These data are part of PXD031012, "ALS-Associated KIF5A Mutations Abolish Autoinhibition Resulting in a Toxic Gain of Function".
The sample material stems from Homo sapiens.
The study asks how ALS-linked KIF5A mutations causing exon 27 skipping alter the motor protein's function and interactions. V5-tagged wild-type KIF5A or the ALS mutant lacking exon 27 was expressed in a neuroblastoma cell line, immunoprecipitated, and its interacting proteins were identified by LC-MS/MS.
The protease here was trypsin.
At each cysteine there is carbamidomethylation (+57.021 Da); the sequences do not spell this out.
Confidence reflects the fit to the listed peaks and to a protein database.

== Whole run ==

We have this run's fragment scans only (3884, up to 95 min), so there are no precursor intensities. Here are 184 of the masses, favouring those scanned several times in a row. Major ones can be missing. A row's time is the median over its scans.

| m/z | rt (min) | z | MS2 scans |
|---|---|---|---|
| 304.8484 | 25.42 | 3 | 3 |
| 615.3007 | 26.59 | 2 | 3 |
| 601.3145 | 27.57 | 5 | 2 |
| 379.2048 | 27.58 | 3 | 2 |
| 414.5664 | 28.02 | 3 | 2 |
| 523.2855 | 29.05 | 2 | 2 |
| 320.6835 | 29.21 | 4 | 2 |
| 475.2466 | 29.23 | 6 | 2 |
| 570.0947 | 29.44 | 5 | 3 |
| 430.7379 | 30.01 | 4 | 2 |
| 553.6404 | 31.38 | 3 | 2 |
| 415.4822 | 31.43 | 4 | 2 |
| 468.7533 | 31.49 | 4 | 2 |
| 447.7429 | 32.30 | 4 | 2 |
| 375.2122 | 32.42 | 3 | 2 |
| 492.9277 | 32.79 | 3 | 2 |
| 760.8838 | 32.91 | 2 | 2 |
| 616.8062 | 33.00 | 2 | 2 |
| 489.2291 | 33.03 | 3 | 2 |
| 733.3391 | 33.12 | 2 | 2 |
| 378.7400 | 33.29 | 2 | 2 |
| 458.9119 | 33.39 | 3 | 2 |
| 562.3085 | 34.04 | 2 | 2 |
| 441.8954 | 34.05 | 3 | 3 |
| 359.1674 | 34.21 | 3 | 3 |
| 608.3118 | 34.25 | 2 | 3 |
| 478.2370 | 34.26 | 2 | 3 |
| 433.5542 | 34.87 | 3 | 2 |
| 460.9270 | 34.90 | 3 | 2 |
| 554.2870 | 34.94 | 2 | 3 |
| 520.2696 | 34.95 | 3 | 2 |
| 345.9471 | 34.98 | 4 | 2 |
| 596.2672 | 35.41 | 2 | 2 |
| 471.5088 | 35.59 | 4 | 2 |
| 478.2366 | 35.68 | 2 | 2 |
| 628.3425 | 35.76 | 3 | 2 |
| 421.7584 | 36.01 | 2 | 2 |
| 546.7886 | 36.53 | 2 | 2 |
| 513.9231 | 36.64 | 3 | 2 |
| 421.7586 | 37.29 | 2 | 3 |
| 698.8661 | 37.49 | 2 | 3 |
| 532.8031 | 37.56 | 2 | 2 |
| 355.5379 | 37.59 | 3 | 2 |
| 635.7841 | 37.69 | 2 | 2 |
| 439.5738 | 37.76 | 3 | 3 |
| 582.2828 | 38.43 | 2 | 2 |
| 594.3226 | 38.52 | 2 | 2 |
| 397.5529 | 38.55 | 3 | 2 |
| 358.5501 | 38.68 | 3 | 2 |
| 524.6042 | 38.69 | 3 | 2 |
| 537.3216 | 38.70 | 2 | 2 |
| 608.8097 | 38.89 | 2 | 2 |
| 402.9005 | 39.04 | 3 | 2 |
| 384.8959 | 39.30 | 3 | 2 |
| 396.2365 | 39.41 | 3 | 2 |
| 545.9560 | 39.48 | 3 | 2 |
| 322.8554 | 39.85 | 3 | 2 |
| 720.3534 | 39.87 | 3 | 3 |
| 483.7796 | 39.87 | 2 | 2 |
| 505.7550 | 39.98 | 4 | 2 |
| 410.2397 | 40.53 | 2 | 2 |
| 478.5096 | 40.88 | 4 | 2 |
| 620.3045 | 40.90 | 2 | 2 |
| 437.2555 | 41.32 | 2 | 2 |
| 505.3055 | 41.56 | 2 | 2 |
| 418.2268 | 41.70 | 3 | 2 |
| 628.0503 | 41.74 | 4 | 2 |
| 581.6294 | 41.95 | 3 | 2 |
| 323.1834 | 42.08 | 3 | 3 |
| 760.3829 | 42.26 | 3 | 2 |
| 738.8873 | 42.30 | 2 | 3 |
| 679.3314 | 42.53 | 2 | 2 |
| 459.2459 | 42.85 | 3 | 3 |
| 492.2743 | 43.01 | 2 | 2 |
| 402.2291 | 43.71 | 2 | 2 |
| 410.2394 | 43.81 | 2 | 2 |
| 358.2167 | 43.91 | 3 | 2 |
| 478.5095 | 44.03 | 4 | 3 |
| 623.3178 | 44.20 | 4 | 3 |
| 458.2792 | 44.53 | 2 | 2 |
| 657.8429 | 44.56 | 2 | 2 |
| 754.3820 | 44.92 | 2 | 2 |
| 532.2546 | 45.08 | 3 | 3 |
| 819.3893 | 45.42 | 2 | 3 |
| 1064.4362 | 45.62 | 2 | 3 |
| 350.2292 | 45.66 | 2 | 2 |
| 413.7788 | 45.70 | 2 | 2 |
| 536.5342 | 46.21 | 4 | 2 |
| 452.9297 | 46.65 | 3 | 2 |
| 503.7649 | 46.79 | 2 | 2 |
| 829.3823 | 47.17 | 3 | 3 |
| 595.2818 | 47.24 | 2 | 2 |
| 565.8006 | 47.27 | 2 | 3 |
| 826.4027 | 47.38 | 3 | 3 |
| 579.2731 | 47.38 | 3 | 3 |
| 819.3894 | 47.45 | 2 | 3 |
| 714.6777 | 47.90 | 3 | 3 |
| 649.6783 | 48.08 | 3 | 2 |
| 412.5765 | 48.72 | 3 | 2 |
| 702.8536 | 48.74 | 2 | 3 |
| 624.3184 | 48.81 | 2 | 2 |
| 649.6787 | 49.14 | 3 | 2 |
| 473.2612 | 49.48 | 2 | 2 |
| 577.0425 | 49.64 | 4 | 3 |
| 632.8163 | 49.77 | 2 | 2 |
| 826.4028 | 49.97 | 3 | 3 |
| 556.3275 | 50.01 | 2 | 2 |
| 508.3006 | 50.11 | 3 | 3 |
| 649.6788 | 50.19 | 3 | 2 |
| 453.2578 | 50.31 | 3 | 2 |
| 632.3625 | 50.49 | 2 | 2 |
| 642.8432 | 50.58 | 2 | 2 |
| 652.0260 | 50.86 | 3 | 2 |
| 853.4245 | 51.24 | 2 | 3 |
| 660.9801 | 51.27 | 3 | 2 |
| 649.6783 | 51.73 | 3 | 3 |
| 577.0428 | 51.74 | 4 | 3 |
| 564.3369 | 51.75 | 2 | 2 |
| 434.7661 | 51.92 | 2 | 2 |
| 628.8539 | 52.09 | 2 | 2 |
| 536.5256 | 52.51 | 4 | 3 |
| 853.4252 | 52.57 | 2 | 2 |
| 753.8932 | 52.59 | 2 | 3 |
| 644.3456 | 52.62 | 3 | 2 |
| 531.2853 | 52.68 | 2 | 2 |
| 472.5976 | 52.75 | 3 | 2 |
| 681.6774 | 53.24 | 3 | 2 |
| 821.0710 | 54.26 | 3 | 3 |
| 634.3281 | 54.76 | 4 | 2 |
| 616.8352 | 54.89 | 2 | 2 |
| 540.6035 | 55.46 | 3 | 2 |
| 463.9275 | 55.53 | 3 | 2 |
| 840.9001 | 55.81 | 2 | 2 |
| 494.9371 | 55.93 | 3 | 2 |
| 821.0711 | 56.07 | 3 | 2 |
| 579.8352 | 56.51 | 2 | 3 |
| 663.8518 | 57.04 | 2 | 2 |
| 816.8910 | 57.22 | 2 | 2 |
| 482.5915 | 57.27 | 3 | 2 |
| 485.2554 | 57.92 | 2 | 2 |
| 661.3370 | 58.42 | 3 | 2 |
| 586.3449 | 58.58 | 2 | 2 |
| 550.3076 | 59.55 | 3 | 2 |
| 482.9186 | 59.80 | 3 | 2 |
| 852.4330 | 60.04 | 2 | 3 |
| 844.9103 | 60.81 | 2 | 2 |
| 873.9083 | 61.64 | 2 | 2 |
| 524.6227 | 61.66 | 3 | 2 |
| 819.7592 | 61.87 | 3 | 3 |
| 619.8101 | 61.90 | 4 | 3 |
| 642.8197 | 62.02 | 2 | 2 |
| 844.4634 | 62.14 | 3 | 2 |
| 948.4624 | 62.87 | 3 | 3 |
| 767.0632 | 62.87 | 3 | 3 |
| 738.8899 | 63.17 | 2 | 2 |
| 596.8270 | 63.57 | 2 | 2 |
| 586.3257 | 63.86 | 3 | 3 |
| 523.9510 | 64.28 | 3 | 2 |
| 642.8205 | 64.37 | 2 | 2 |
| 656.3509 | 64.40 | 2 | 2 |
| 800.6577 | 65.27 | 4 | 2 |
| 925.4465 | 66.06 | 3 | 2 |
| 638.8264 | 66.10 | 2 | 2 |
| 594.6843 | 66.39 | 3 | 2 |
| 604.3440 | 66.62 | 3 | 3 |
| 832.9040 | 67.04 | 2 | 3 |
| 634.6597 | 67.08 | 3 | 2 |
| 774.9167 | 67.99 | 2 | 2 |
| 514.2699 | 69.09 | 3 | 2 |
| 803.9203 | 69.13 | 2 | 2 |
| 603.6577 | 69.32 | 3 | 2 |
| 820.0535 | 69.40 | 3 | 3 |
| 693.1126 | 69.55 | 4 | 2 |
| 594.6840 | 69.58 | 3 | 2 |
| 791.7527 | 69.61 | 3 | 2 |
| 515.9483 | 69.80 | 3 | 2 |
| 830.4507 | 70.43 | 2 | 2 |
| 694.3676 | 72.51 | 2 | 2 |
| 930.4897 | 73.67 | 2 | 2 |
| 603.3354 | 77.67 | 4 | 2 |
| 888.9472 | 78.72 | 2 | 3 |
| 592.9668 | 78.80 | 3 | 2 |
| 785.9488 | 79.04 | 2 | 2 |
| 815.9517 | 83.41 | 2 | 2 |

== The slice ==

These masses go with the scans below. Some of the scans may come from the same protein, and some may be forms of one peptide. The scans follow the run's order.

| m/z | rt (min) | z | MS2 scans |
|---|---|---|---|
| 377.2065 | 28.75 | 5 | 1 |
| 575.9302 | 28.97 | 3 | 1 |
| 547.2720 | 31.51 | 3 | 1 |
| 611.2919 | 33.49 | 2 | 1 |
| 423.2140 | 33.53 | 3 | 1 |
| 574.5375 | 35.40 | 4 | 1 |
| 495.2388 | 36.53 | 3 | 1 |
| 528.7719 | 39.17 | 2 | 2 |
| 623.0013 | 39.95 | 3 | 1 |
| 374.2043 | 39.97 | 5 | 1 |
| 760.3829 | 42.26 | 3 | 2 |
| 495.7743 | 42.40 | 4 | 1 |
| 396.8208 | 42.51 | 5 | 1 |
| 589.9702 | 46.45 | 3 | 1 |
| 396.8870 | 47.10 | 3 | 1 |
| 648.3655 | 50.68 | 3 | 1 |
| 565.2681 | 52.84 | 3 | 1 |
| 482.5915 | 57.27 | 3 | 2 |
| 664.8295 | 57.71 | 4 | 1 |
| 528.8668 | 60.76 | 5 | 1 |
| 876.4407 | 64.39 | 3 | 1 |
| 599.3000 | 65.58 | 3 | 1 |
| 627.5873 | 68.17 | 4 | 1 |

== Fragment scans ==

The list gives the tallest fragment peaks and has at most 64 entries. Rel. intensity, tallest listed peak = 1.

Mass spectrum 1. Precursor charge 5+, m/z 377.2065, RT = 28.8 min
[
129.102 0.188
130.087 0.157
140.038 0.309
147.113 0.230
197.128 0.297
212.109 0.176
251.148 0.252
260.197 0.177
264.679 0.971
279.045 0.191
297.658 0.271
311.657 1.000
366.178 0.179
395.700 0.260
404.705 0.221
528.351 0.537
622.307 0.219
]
Annotation: 147.113: y1 +K, 260.197: y2 +L, 212.109: b3++ +HRE, 622.307: b5 +AQ, 311.657: b5++, 404.705: b7++ +VS, 129.102: y1-H2O, 130.087: y1-NH3, 395.700: b7-H2O++, 251.148: internal HL, 366.178: internal EVH
Interpretation: HREAQVSAQHLEVHLK (confidence 0.90)
Protein: Citron Rho-interacting kinase (CIT, O14578)

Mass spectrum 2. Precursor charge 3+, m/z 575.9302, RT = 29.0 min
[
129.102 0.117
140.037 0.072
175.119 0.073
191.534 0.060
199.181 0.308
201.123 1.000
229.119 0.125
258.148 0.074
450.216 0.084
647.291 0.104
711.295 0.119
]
Annotation: 175.119: y1 +R, 450.216: y3 +M(ox)Q, 711.295: y5 +NM(ox), 229.119: b2 +DL, 647.291: y10-H2O++, 201.123: a2
Interpretation: DLADKETLENM(ox)M(ox)QR (confidence 0.90)
Protein: Citron Rho-interacting kinase (CIT, O14578)

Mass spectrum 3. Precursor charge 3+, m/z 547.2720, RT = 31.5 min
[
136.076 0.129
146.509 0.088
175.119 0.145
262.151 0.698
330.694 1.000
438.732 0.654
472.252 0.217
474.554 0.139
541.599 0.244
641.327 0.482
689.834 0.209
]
Annotation: 175.119: y1 +R, 262.151: y2 +S, 330.694: y5++ +LRE, 438.732: y7++ +SE, 641.327: y10++ +LYE, 472.252: b4, 689.834: b11++, 541.599: p-NH3+++, 136.076: imm Y
Interpretation: RSDLYESELRESR (confidence 0.99)
Protein: Citron Rho-interacting kinase (CIT, O14578)

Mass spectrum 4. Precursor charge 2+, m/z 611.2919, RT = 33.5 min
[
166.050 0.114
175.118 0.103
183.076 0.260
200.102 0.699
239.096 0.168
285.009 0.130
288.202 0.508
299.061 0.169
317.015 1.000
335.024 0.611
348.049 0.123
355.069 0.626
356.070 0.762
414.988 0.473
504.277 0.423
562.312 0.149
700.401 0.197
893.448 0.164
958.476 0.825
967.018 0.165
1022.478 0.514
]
Annotation: 175.118: y1 +R, 288.202: y2 +L, 504.277: y4 +SE, 1022.478: y8, 200.102: b2 +AQ, 700.401: y6-CH4SO, 958.476: y8-CH4SO, 183.076: b2-NH3
Interpretation: AQEEM(ox)ISELR (confidence 0.99)
Protein: Citron Rho-interacting kinase (CIT, O14578)

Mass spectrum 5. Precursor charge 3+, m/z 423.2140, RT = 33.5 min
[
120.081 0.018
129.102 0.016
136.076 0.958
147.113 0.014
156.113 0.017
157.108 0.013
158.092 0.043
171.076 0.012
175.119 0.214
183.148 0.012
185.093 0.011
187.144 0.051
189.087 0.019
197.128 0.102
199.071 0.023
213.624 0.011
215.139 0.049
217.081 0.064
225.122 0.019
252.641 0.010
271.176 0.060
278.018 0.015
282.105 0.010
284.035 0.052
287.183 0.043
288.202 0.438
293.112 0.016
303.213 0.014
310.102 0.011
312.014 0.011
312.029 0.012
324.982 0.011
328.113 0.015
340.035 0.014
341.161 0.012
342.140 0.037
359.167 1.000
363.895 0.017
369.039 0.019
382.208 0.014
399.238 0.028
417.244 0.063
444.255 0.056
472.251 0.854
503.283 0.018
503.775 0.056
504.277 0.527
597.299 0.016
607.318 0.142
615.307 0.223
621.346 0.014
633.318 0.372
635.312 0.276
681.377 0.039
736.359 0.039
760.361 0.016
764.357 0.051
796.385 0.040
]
Relative to scan 3, the neutral mass is about 372.17 Da lighter. Recurring here: scan 3's b4 and y1. Shifted by that mass, divided by the ion's charge: that scan's y7++ to 252.641 (y4++ here).
Annotation: 175.119: y1 +R, 288.202: y2 +L, 417.244: y3 +E, 504.277: y4 +S, 252.641: y4++, 633.318: y5 +E, 796.385: y6 +Y, 359.167: b3 +RSD, 472.251: b4 +L, 635.312: b5 +Y, 764.357: b6 +E, 157.108: y1-H2O, 158.092: y1-NH3, 271.176: y2-NH3, 399.238: y3-H2O, 615.307: y5-H2O, 342.140: b3-NH3, 444.255: a4, 607.318: a5, 736.359: a6, 189.087: internal ES-CO, 199.071: internal ES-H2O, 217.081: internal ES, 293.112: internal YE, 136.076: imm Y
Interpretation: RSDLYESELR (confidence 0.99)
Protein: Citron Rho-interacting kinase (CIT, O14578)

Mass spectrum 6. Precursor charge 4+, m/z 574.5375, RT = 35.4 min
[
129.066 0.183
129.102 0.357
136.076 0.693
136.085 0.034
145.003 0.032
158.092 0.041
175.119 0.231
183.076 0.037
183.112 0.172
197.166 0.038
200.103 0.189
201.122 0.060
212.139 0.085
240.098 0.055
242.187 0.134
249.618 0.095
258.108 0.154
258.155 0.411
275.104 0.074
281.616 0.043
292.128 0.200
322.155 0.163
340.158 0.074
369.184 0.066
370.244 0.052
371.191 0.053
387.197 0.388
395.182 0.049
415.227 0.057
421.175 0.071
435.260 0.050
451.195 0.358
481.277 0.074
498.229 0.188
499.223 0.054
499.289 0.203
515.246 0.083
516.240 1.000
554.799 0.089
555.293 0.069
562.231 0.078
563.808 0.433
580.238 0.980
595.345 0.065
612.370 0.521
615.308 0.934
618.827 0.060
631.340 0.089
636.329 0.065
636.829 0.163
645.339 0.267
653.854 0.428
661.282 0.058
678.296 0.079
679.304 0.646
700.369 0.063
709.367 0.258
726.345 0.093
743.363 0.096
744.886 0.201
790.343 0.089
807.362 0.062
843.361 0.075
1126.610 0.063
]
Annotation: 175.119: y1 +R, 322.155: y2 +M(ox), 451.195: y3 +E, 580.238: y4 +E, 679.304: y5 +V, 340.158: y5++, 807.362: y6 +Q, 242.187: b2 +KL, 370.244: b3 +Q, 499.289: b4 +E, 612.370: b5 +I, 435.260: b7++ +KE, 1126.610: b9 +QE, 563.808: b9++, 645.339: b10++ +Y, 709.367: b11++ +Q, 744.886: b12++ +A, 158.092: y1-NH3, 258.155: y2-CH4SO, 387.197: y3-CH4SO, 516.240: y4-CH4SO, 562.231: y4-H2O, 281.616: y4-H2O++, 615.308: y5-CH4SO, 743.363: y6-CH4SO, 790.343: y6-NH3, 395.182: y6-H2O++, 481.277: b4-H2O, 595.345: b5-NH3, 554.799: b9-H2O++, 555.293: b9-NH3++, 636.329: b10-H2O++, 636.829: b10-NH3++, 700.369: b11-H2O++, 200.103: internal QA, 240.098: internal QE-H2O, 258.108: internal QE, 292.128: internal YQ, 371.191: internal LQE, 515.246: internal KEQE, 136.076: imm Y
Interpretation: KLQEIKEQEYQAQVEEM(ox)R (confidence 0.99)
Protein: Citron Rho-interacting kinase (CIT, O14578)

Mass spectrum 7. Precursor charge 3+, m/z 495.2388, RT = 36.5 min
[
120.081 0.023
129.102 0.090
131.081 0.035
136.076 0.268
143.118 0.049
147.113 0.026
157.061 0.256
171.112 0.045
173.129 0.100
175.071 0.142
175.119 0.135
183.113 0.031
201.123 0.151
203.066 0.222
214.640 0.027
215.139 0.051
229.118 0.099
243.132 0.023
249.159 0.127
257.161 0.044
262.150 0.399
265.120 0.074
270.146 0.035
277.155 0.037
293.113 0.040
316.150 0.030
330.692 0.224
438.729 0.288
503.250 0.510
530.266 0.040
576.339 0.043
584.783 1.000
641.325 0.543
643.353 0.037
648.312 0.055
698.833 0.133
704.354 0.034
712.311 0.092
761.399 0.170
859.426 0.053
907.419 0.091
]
Against scan 3, this peptide measures about 156.10 Da lighter. Shared peaks include that scan's y1, y2, y5++, y7++ and y10++. Moved by the same mass: scan 3's b4 to 316.150 (b3 here).
Annotation: 175.119: y1 +R, 262.150: y2 +S, 330.692: y5++ +LRE, 438.729: y7++ +SE, 503.250: y8++ +E, 584.783: y9++ +Y, 641.325: y10++ +L, 698.833: y11++ +D, 203.066: b2 +SD, 316.150: b3 +L, 530.266: y4-NH3, 643.353: y5-NH3, 859.426: y7-NH3, 175.071: a2, 201.123: internal DL-CO, 215.139: internal EL-CO, 229.118: internal DL, 243.132: internal EL, 249.159: internal LY-CO, 265.120: internal YE-CO, 277.155: internal LY, 293.113: internal YE, 136.076: imm Y
Interpretation: SDLYESELRESR (confidence 0.99)
Protein: Citron Rho-interacting kinase (CIT, O14578)

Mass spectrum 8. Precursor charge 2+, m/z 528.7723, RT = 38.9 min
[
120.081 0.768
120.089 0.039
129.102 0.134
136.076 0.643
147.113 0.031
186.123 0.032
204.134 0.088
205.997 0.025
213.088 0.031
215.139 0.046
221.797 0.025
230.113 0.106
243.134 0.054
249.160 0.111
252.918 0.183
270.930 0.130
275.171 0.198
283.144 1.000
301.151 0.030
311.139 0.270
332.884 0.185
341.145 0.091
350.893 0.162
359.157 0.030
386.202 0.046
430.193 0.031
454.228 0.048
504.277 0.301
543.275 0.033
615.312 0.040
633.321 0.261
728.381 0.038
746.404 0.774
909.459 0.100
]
Annotation: 147.113: y1 +K, 204.134: y2 +G, 275.171: y3 +A, 504.277: y5 +TQ, 633.321: y6 +E, 746.404: y7 +L, 909.459: y8 +Y, 311.139: b2 +FY, 129.102: y1-H2O, 186.123: y2-H2O, 386.202: y4-NH3, 615.312: y6-H2O, 283.144: a2, 215.139: internal LE-CO, 230.113: internal TQ, 243.134: internal LE, 301.151: internal TQA, 341.145: internal ETQ-H2O, 359.157: internal ETQ, 430.193: internal ETQA, 120.081: imm F, 136.076: imm Y
Interpretation: FYLETQAGK (confidence 0.99)
Protein: Citron Rho-interacting kinase (CIT, O14578)

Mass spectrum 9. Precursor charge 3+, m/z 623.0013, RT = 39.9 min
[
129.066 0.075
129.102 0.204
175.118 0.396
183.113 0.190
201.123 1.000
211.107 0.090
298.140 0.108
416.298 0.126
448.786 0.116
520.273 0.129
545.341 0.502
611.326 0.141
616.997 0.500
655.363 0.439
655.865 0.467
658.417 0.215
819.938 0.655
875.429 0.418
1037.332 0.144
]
Annotation: 175.118: y1 +R, 416.298: y3 +LK, 545.341: y4 +E, 658.417: y5 +L, 655.363: y10++, 819.938: y13++ +SLE, 448.786: y7-H2O++, 211.107: b2-H2O, 298.140: b3-H2O, 201.123: a2, 616.997: p-H2O+++, 655.865: y10++ isotope
Interpretation: EVSLEHEEQKLELKR (confidence 0.90)
Protein: Citron Rho-interacting kinase (CIT, O14578)

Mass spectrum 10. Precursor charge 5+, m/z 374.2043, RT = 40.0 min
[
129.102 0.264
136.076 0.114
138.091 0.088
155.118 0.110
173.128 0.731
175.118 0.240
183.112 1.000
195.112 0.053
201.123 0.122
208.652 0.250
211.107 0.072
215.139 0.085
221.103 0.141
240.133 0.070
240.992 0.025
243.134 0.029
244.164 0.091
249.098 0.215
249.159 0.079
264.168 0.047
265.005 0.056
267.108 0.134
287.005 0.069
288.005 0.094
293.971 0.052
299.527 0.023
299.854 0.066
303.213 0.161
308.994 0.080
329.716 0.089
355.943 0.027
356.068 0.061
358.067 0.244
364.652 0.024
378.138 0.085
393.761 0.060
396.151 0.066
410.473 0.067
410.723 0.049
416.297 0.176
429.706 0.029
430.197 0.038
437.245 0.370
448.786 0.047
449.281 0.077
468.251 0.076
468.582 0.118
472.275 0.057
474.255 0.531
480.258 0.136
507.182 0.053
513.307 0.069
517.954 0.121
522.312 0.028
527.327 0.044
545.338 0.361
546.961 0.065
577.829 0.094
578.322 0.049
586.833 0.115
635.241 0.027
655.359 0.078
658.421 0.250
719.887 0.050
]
The same neutral mass as scan 9, at another charge and at about the same time. The peaks in common include scan 9's y1, y3, y4, y5 and y10++.
Annotation: 175.118: y1 +R, 303.213: y2 +K, 416.297: y3 +L, 208.652: y3++, 545.338: y4 +E, 658.421: y5 +L, 329.716: y5++, 393.761: y6++ +K, 522.312: y8++ +EQ, 586.833: y9++ +E, 655.359: y10++ +H, 437.245: y10+++, 719.887: y11++ +E, 480.258: y11+++, 517.954: y12+++ +L, 546.961: y13+++ +S, 527.327: y4-H2O, 264.168: y4-H2O++, 448.786: y7-H2O++, 449.281: y7-NH3++, 513.307: y8-H2O++, 577.829: y9-H2O++, 578.322: y9-NH3++, 211.107: b2-H2O, 201.123: a2, 378.138: internal EHE-H2O, 396.151: internal EHE
Interpretation: EVSLEHEEQKLELKR (confidence 0.99)
Protein: Citron Rho-interacting kinase (CIT, O14578)

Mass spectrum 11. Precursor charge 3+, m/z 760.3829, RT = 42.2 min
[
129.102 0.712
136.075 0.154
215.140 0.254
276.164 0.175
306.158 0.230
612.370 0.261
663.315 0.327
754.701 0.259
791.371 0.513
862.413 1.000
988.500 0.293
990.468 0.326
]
Against scan 6, the neutral mass is about 15.99 Da lighter. Recurring here: that scan's b5. Moved by the same mass: that scan's y2 to 306.158, y5 to 663.315, y6 to 791.371.
Annotation: 306.158: y2 +MR, 663.315: y5 +VEE, 791.371: y6 +Q, 862.413: y7 +A, 990.468: y8 +Q, 612.370: b5, 754.701: p-NH3+++, 136.075: imm Y
Interpretation: KLQEIKEQEYQAQVEEMR (confidence 0.90)
Protein: Citron Rho-interacting kinase (CIT, O14578)

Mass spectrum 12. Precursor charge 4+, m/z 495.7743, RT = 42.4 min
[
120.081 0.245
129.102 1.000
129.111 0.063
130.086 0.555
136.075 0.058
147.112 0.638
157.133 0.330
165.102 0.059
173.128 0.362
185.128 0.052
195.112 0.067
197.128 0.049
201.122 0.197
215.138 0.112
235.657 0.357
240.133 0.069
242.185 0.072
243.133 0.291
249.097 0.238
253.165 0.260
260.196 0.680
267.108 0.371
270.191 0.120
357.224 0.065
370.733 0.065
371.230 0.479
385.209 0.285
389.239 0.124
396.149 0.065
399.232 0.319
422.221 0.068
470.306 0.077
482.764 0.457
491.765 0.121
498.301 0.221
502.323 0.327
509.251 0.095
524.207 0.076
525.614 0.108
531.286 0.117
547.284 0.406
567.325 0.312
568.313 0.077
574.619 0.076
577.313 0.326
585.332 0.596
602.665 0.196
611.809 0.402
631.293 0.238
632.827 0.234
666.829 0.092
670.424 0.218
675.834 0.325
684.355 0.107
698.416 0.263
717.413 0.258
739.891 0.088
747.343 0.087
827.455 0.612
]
Annotation: 147.112: y1 +K, 260.196: y2 +L, 389.239: y3 +E, 502.323: y4 +L, 577.313: y9++, 385.209: y9+++, 270.191: b2 +LR, 399.232: b3 +E, 498.301: b4 +V, 585.332: b5 +S, 698.416: b6 +L, 827.455: b7 +E, 482.764: b8++ +H, 547.284: b9++ +E, 611.809: b10++ +E, 675.834: b11++ +Q, 739.891: b12++ +K, 531.286: b13+++ +L, 129.102: y1-H2O, 130.086: y1-NH3, 242.185: y2-H2O, 371.230: y3-H2O, 370.733: y6-H2O++, 632.827: y10-H2O++, 253.165: b2-NH3, 567.325: b5-H2O, 568.313: b5-NH3, 666.829: b11-H2O++, 470.306: a4, 670.424: a6, 173.128: internal SL-CO, 201.122: internal SL, 215.138: internal LE-CO, 243.133: internal LE, 249.097: internal EH-H2O, 267.108: internal EH, 396.149: internal EHE, 524.207: internal HEEQ
Interpretation: LREVSLEHEEQKLELK (confidence 0.99)
Protein: Citron Rho-interacting kinase (CIT, O14578)

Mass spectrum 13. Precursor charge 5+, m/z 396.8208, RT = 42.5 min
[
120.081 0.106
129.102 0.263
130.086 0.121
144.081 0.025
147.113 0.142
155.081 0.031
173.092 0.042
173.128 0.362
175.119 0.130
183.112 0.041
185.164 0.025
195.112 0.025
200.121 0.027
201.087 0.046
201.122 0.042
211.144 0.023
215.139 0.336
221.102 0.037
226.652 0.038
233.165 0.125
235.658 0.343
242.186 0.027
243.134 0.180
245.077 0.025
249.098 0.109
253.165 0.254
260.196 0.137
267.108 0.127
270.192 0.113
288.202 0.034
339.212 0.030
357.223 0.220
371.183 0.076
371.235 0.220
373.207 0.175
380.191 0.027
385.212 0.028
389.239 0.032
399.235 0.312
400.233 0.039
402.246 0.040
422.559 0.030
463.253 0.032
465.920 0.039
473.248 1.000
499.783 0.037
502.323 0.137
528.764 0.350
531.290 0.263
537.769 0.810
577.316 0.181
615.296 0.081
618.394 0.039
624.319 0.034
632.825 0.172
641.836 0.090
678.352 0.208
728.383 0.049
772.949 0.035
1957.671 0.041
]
The same neutral mass as scan 12, at another charge and at about the same time. Recurring here: scan 12's b3, b13+++, y1, y2, y3, y4, y9++ and y9+++.
Annotation: 147.113: y1 +K, 260.196: y2 +L, 389.239: y3 +E, 502.323: y4 +L, 577.316: y9++, 385.212: y9+++, 641.836: y10++ +E, 465.920: y11+++ +L, 270.192: b2 +LR, 399.235: b3 +E, 200.121: b3++, 531.290: b13+++, 129.102: y1-H2O, 130.086: y1-NH3, 242.186: y2-H2O, 499.783: y8-H2O++, 632.825: y10-H2O++, 253.165: b2-NH3, 380.191: internal LEH
Interpretation: LREVSLEHEEQKLELK (confidence 0.99)
Protein: Citron Rho-interacting kinase (CIT, O14578)

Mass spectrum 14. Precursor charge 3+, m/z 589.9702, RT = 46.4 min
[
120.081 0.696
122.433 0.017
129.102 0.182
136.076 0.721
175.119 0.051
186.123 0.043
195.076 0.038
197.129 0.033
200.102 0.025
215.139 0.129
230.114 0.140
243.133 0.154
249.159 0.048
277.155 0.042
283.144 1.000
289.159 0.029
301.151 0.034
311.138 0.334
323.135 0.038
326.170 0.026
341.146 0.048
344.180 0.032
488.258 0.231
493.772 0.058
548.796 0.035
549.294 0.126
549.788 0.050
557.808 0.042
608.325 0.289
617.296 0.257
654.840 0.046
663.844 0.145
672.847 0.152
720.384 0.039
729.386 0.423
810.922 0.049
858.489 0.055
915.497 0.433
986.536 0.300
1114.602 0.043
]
Relative to scan 8, the neutral mass is about 711.36 Da heavier. Recurring here: that scan's b2. Moved by the same mass: scan 8's y1 to 858.489 (y7 here), y2 to 915.497 (y8 here), y3 to 986.536 (y9 here).
Annotation: 175.119: y1 +R, 289.159: y2 +N, 488.258: y4 +AQ, 617.296: y5 +E, 858.489: y7 +KL, 915.497: y8 +G, 986.536: y9 +A, 493.772: y9++, 1114.602: y10 +Q, 557.808: y10++, 608.325: y11++ +T, 672.847: y12++ +E, 729.386: y13++ +L, 810.922: y14++ +Y, 311.138: b2 +FY, 548.796: y10-H2O++, 549.294: y10-NH3++, 663.844: y12-H2O++, 720.384: y13-H2O++, 283.144: a2, 186.123: internal GK, 200.102: internal QA, 215.139: internal LE-CO, 230.114: internal TQ, 243.133: internal LE, 249.159: internal YL-CO, 277.155: internal YL, 301.151: internal TQA, 326.170: internal LET-H2O, 344.180: internal LET, 120.081: imm F, 136.076: imm Y
Interpretation: FYLETQAGKLEAQNR (confidence 0.99)
Protein: Citron Rho-interacting kinase (CIT, O14578)

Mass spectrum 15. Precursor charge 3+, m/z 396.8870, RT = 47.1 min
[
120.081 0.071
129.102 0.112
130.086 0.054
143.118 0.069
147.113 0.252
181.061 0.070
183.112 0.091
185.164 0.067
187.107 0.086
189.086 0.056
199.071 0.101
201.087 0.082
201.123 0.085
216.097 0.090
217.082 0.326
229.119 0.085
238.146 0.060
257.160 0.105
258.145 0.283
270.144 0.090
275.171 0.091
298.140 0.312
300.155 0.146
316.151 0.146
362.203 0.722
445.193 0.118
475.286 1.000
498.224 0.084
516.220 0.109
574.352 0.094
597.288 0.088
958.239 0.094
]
Annotation: 147.113: y1 +K, 275.171: y2 +Q, 362.203: y3 +S, 475.286: y4 +L, 238.146: y4++, 574.352: y5 +V, 187.107: b2 +VS, 316.151: b3 +E, 129.102: y1-H2O, 130.086: y1-NH3, 257.160: y2-H2O, 258.145: y2-NH3, 298.140: b3-H2O, 597.288: b6-H2O, 183.112: internal LS-H2O, 189.086: internal SE-CO, 199.071: internal SE-H2O, 201.087: internal EA, 201.123: internal LS, 216.097: internal SQ, 217.082: internal SE, 229.119: internal EV, 300.155: internal VEA, 445.193: internal SEVE
Interpretation: VSEVEAVLSQK (confidence 0.99)
Protein: Citron Rho-interacting kinase (CIT, O14578)

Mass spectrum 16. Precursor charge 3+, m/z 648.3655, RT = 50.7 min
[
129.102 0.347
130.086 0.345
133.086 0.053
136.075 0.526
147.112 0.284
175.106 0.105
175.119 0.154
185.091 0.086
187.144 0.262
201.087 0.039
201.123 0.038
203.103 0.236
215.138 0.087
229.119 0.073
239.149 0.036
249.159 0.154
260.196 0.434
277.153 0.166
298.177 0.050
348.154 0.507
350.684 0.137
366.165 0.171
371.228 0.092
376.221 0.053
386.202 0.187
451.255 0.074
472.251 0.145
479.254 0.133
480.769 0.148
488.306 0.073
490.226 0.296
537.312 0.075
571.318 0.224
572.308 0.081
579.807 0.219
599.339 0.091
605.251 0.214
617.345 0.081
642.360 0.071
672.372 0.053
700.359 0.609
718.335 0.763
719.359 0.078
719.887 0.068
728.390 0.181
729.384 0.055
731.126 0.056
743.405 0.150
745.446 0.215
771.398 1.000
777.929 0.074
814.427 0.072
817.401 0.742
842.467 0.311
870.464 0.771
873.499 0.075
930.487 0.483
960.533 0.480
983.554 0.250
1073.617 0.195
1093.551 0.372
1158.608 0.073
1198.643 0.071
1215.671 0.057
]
Annotation: 147.112: y1 +K, 260.196: y2 +L, 488.306: y4 +VE, 617.345: y5 +E, 745.446: y6 +K, 873.499: y7 +Q, 960.533: y8 +S, 480.769: y8++, 1073.617: y9 +L, 537.312: y9++, 472.251: b4, 571.318: b5 +V, 700.359: b6 +E, 350.684: b6++, 771.398: b7 +A, 386.202: b7++, 870.464: b8 +V, 983.554: b9 +L, 1198.643: b11 +SQ, 728.390: b13++ +KE, 777.929: b14++ +V, 129.102: y1-H2O, 130.086: y1-NH3, 371.228: y3-H2O, 599.339: y5-H2O, 239.149: b2-NH3, 743.405: a7, 842.467: a8, 642.360: p-H2O+++, 201.087: internal EA, 201.123: internal LS, 229.119: internal EV
Interpretation: RVSEVEAVLSQKEVELK (confidence 0.99)
Protein: Citron Rho-interacting kinase (CIT, O14578)

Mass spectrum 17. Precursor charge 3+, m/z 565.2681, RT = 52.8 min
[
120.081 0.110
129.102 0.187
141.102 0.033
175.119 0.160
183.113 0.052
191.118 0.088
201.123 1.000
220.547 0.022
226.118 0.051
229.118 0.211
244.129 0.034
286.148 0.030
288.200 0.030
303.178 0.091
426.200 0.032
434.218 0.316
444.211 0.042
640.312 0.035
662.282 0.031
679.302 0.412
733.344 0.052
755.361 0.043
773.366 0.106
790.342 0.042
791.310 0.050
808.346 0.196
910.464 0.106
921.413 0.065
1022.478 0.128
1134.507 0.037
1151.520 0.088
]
Compared with scan 2, this peptide measures about 31.99 Da lighter. The peaks in common include scan 2's b2 and y1. Shifted by that mass: scan 2's y5 to 679.302.
Annotation: 175.119: y1 +R, 303.178: y2 +Q, 434.218: y3 +M, 679.302: y5 +NM, 808.346: y6 +E, 1022.478: y8 +TL, 1151.520: y9 +E, 640.312: y10++ +K, 733.344: y12++ +AD, 229.118: b2 +DL, 773.366: b7, 286.148: y2-NH3, 662.282: y5-NH3, 790.342: y6-H2O, 791.310: y6-NH3, 755.361: b7-H2O, 201.123: a2, 244.129: internal DK, 444.211: internal ADKE
Interpretation: DLADKETLENMMQR (confidence 0.99)
Protein: Citron Rho-interacting kinase (CIT, O14578)

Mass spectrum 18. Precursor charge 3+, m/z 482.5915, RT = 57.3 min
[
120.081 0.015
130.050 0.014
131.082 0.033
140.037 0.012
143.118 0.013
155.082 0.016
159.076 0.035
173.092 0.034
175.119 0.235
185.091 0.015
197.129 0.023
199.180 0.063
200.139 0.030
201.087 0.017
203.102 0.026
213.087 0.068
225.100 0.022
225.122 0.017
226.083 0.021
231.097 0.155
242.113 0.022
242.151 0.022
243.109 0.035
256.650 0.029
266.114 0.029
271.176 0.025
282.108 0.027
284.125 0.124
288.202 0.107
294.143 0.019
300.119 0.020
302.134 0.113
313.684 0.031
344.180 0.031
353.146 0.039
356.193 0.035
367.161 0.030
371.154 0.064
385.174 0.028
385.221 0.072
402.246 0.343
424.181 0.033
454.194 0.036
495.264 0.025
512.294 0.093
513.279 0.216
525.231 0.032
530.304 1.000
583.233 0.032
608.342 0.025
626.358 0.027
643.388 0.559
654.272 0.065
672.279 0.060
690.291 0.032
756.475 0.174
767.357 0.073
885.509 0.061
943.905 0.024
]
Annotation: 175.119: y1 +R, 288.202: y2 +I, 402.246: y3 +N, 530.304: y4 +Q, 643.388: y5 +L, 756.475: y6 +L, 885.509: y7 +E, 159.076: b2 +AS, 690.291: b7, 271.176: y2-NH3, 385.221: y3-NH3, 512.294: y4-H2O, 513.279: y4-NH3, 626.358: y5-NH3, 313.684: y5-NH3++, 242.113: b3-H2O, 371.154: b4-H2O, 672.279: b7-H2O, 131.082: a2, 155.082: internal AT-H2O, 173.092: internal AT, 201.087: internal EA, 203.102: internal TE-CO, 213.087: internal TE-H2O, 231.097: internal TE, 242.151: internal LQ, 243.109: internal QN, 284.125: internal TEA-H2O, 302.134: internal TEA, 344.180: internal TEL, 356.193: internal LQN
Interpretation: ASTEATELLQNIR (confidence 0.99)
Protein: Citron Rho-interacting kinase (CIT, O14578)

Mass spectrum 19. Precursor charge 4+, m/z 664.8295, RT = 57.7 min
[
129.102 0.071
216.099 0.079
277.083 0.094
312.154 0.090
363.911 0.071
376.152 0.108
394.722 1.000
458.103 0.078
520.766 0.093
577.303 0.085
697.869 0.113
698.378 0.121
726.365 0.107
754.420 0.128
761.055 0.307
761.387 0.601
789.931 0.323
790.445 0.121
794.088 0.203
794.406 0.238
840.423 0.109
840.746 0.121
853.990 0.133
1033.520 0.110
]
Annotation: 394.722: y6++, 520.766: y8++ +HD, 577.303: y9++ +L, 697.869: y11++ +QL, 754.420: y12++ +L, 789.931: y13++ +A, 853.990: y14++ +K, 1033.520: y17++ +EDD, 761.055: y19+++ +SQ, 794.088: y20+++ +V, 277.083: b2 +M(ox)E, 376.152: b3 +V, 312.154: b3-CH4SO, 216.099: internal SQ, 761.387: y19+++ isotope
Interpretation: M(ox)EVSQEDDKALQLLHDIREQSR (confidence 0.90)
Protein: Citron Rho-interacting kinase (CIT, O14578)

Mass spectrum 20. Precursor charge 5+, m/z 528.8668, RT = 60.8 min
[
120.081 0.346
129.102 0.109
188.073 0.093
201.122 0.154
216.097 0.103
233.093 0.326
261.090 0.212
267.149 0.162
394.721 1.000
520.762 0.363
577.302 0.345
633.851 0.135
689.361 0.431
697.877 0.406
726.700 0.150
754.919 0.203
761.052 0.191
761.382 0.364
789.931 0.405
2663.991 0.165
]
Compared with scan 19, the neutral mass is about 15.99 Da lighter. Recurring here: scan 19's y6++, y8++, y9++, y11++, y13++ and y19+++. Shifted by that mass: that scan's b2 to 261.090.
Annotation: 394.721: y6++, 520.762: y8++ +HD, 577.302: y9++ +L, 633.851: y10++ +L, 697.877: y11++ +Q, 789.931: y13++ +AL, 689.361: y17+++, 761.052: y19+++ +SQ, 261.090: b2 +ME, 233.093: a2, 216.097: internal SQ, 761.382: y19+++ isotope
Interpretation: MEVSQEDDKALQLLHDIREQSR (confidence 0.90)
Protein: Citron Rho-interacting kinase (CIT, O14578)

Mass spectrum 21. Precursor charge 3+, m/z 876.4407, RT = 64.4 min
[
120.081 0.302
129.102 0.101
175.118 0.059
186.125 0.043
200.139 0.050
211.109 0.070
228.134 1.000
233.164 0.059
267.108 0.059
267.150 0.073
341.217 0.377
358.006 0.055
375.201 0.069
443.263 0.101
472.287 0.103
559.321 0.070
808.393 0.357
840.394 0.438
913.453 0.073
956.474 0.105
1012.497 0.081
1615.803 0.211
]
Annotation: 175.118: y1 +R, 472.287: y4 +PLS, 559.321: y5 +S, 840.394: y14++, 228.134: b2 +LN, 341.217: b3 +L, 808.393: y14-CH4SO++, 211.109: b2-NH3, 200.139: a2, 186.125: internal GK, 375.201: internal NLF, 120.081: imm F
Interpretation: LNLFFQGKPPFM(ox)TQQQM(ox)SPLSR (confidence 0.90)
Protein: Citron Rho-interacting kinase (CIT, O14578)

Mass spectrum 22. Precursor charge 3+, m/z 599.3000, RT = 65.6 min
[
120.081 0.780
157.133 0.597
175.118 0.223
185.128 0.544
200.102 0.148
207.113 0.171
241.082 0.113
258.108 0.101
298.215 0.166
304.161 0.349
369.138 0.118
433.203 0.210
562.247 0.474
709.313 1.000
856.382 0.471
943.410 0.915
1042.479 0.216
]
Annotation: 175.118: y1 +R, 304.161: y2 +E, 433.203: y3 +E, 562.247: y4 +E, 709.313: y5 +F, 856.382: y6 +F, 943.410: y7 +S, 1042.479: y8 +V, 185.128: b2 +AL, 298.215: b3 +L, 157.133: a2, 200.102: internal AQ, 258.108: internal QE, 120.081: imm F
Interpretation: ALLAQEQVSFFEEER (confidence 0.99)
Protein: Citron Rho-interacting kinase (CIT, O14578)

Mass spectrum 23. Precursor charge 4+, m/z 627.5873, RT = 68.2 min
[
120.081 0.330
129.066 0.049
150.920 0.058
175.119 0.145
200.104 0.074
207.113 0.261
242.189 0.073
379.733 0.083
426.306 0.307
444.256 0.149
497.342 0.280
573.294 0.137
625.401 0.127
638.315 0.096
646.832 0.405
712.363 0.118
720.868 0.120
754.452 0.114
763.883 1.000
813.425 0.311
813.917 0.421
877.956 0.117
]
Annotation: 175.119: y1 +R, 379.733: y6++, 444.256: y7++ +E, 573.294: y9++ +EE, 646.832: y10++ +F, 763.883: y12++ +SF, 813.425: y13++ +V, 426.306: b4, 497.342: b5 +A, 625.401: b6 +Q, 754.452: b7 +E, 638.315: y10-NH3++, 200.104: internal AQ, 120.081: imm F
Interpretation: KALLAQEQVSFFEEERNILSR (confidence 0.99)
Protein: Citron Rho-interacting kinase (CIT, O14578)

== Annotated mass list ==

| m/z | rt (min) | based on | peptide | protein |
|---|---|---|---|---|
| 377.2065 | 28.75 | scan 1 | HREAQVSAQHLEVHLK | CIT |
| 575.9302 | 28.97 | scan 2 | DLADKETLENM(ox)M(ox)QR | CIT |
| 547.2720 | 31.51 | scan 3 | RSDLYESELRESR | CIT |
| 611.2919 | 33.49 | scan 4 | AQEEM(ox)ISELR | CIT |
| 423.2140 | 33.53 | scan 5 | RSDLYESELR | CIT |
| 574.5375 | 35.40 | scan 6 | KLQEIKEQEYQAQVEEM(ox)R | CIT |
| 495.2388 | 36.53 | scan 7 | SDLYESELRESR | CIT |
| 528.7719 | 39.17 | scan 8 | FYLETQAGK | CIT |
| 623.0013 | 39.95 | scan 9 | EVSLEHEEQKLELKR | CIT |
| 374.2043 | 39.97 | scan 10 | EVSLEHEEQKLELKR | CIT |
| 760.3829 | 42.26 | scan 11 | KLQEIKEQEYQAQVEEMR | CIT |
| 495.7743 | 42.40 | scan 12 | LREVSLEHEEQKLELK | CIT |
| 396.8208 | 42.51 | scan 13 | LREVSLEHEEQKLELK | CIT |
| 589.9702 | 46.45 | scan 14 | FYLETQAGKLEAQNR | CIT |
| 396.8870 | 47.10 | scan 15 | VSEVEAVLSQK | CIT |
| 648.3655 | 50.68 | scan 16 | RVSEVEAVLSQKEVELK | CIT |
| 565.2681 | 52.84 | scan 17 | DLADKETLENMMQR | CIT |
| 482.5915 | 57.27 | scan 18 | ASTEATELLQNIR | CIT |
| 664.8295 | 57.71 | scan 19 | M(ox)EVSQEDDKALQLLHDIREQSR | CIT |
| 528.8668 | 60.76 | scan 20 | MEVSQEDDKALQLLHDIREQSR | CIT |
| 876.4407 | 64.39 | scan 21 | LNLFFQGKPPFM(ox)TQQQM(ox)SPLSR | CIT |
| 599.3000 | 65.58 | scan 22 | ALLAQEQVSFFEEER | CIT |
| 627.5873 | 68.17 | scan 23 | KALLAQEQVSFFEEERNILSR | CIT |

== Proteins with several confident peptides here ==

- Scans 1, 2, 3, 4, 5, 6, 7, 8, 9, 10, 11, 12, 13, 14, 15, 16, 17, 18, 19, 20, 21, 22 and 23: 18 peptides of Citron Rho-interacting kinase (CIT, O14578). These scans cover residues 27-48, 131-151, 478-494, 526-565, 581-593, 651-663, 700-715, 735-748, 804-813, 817-831 and 858-874 of its 2027 residues.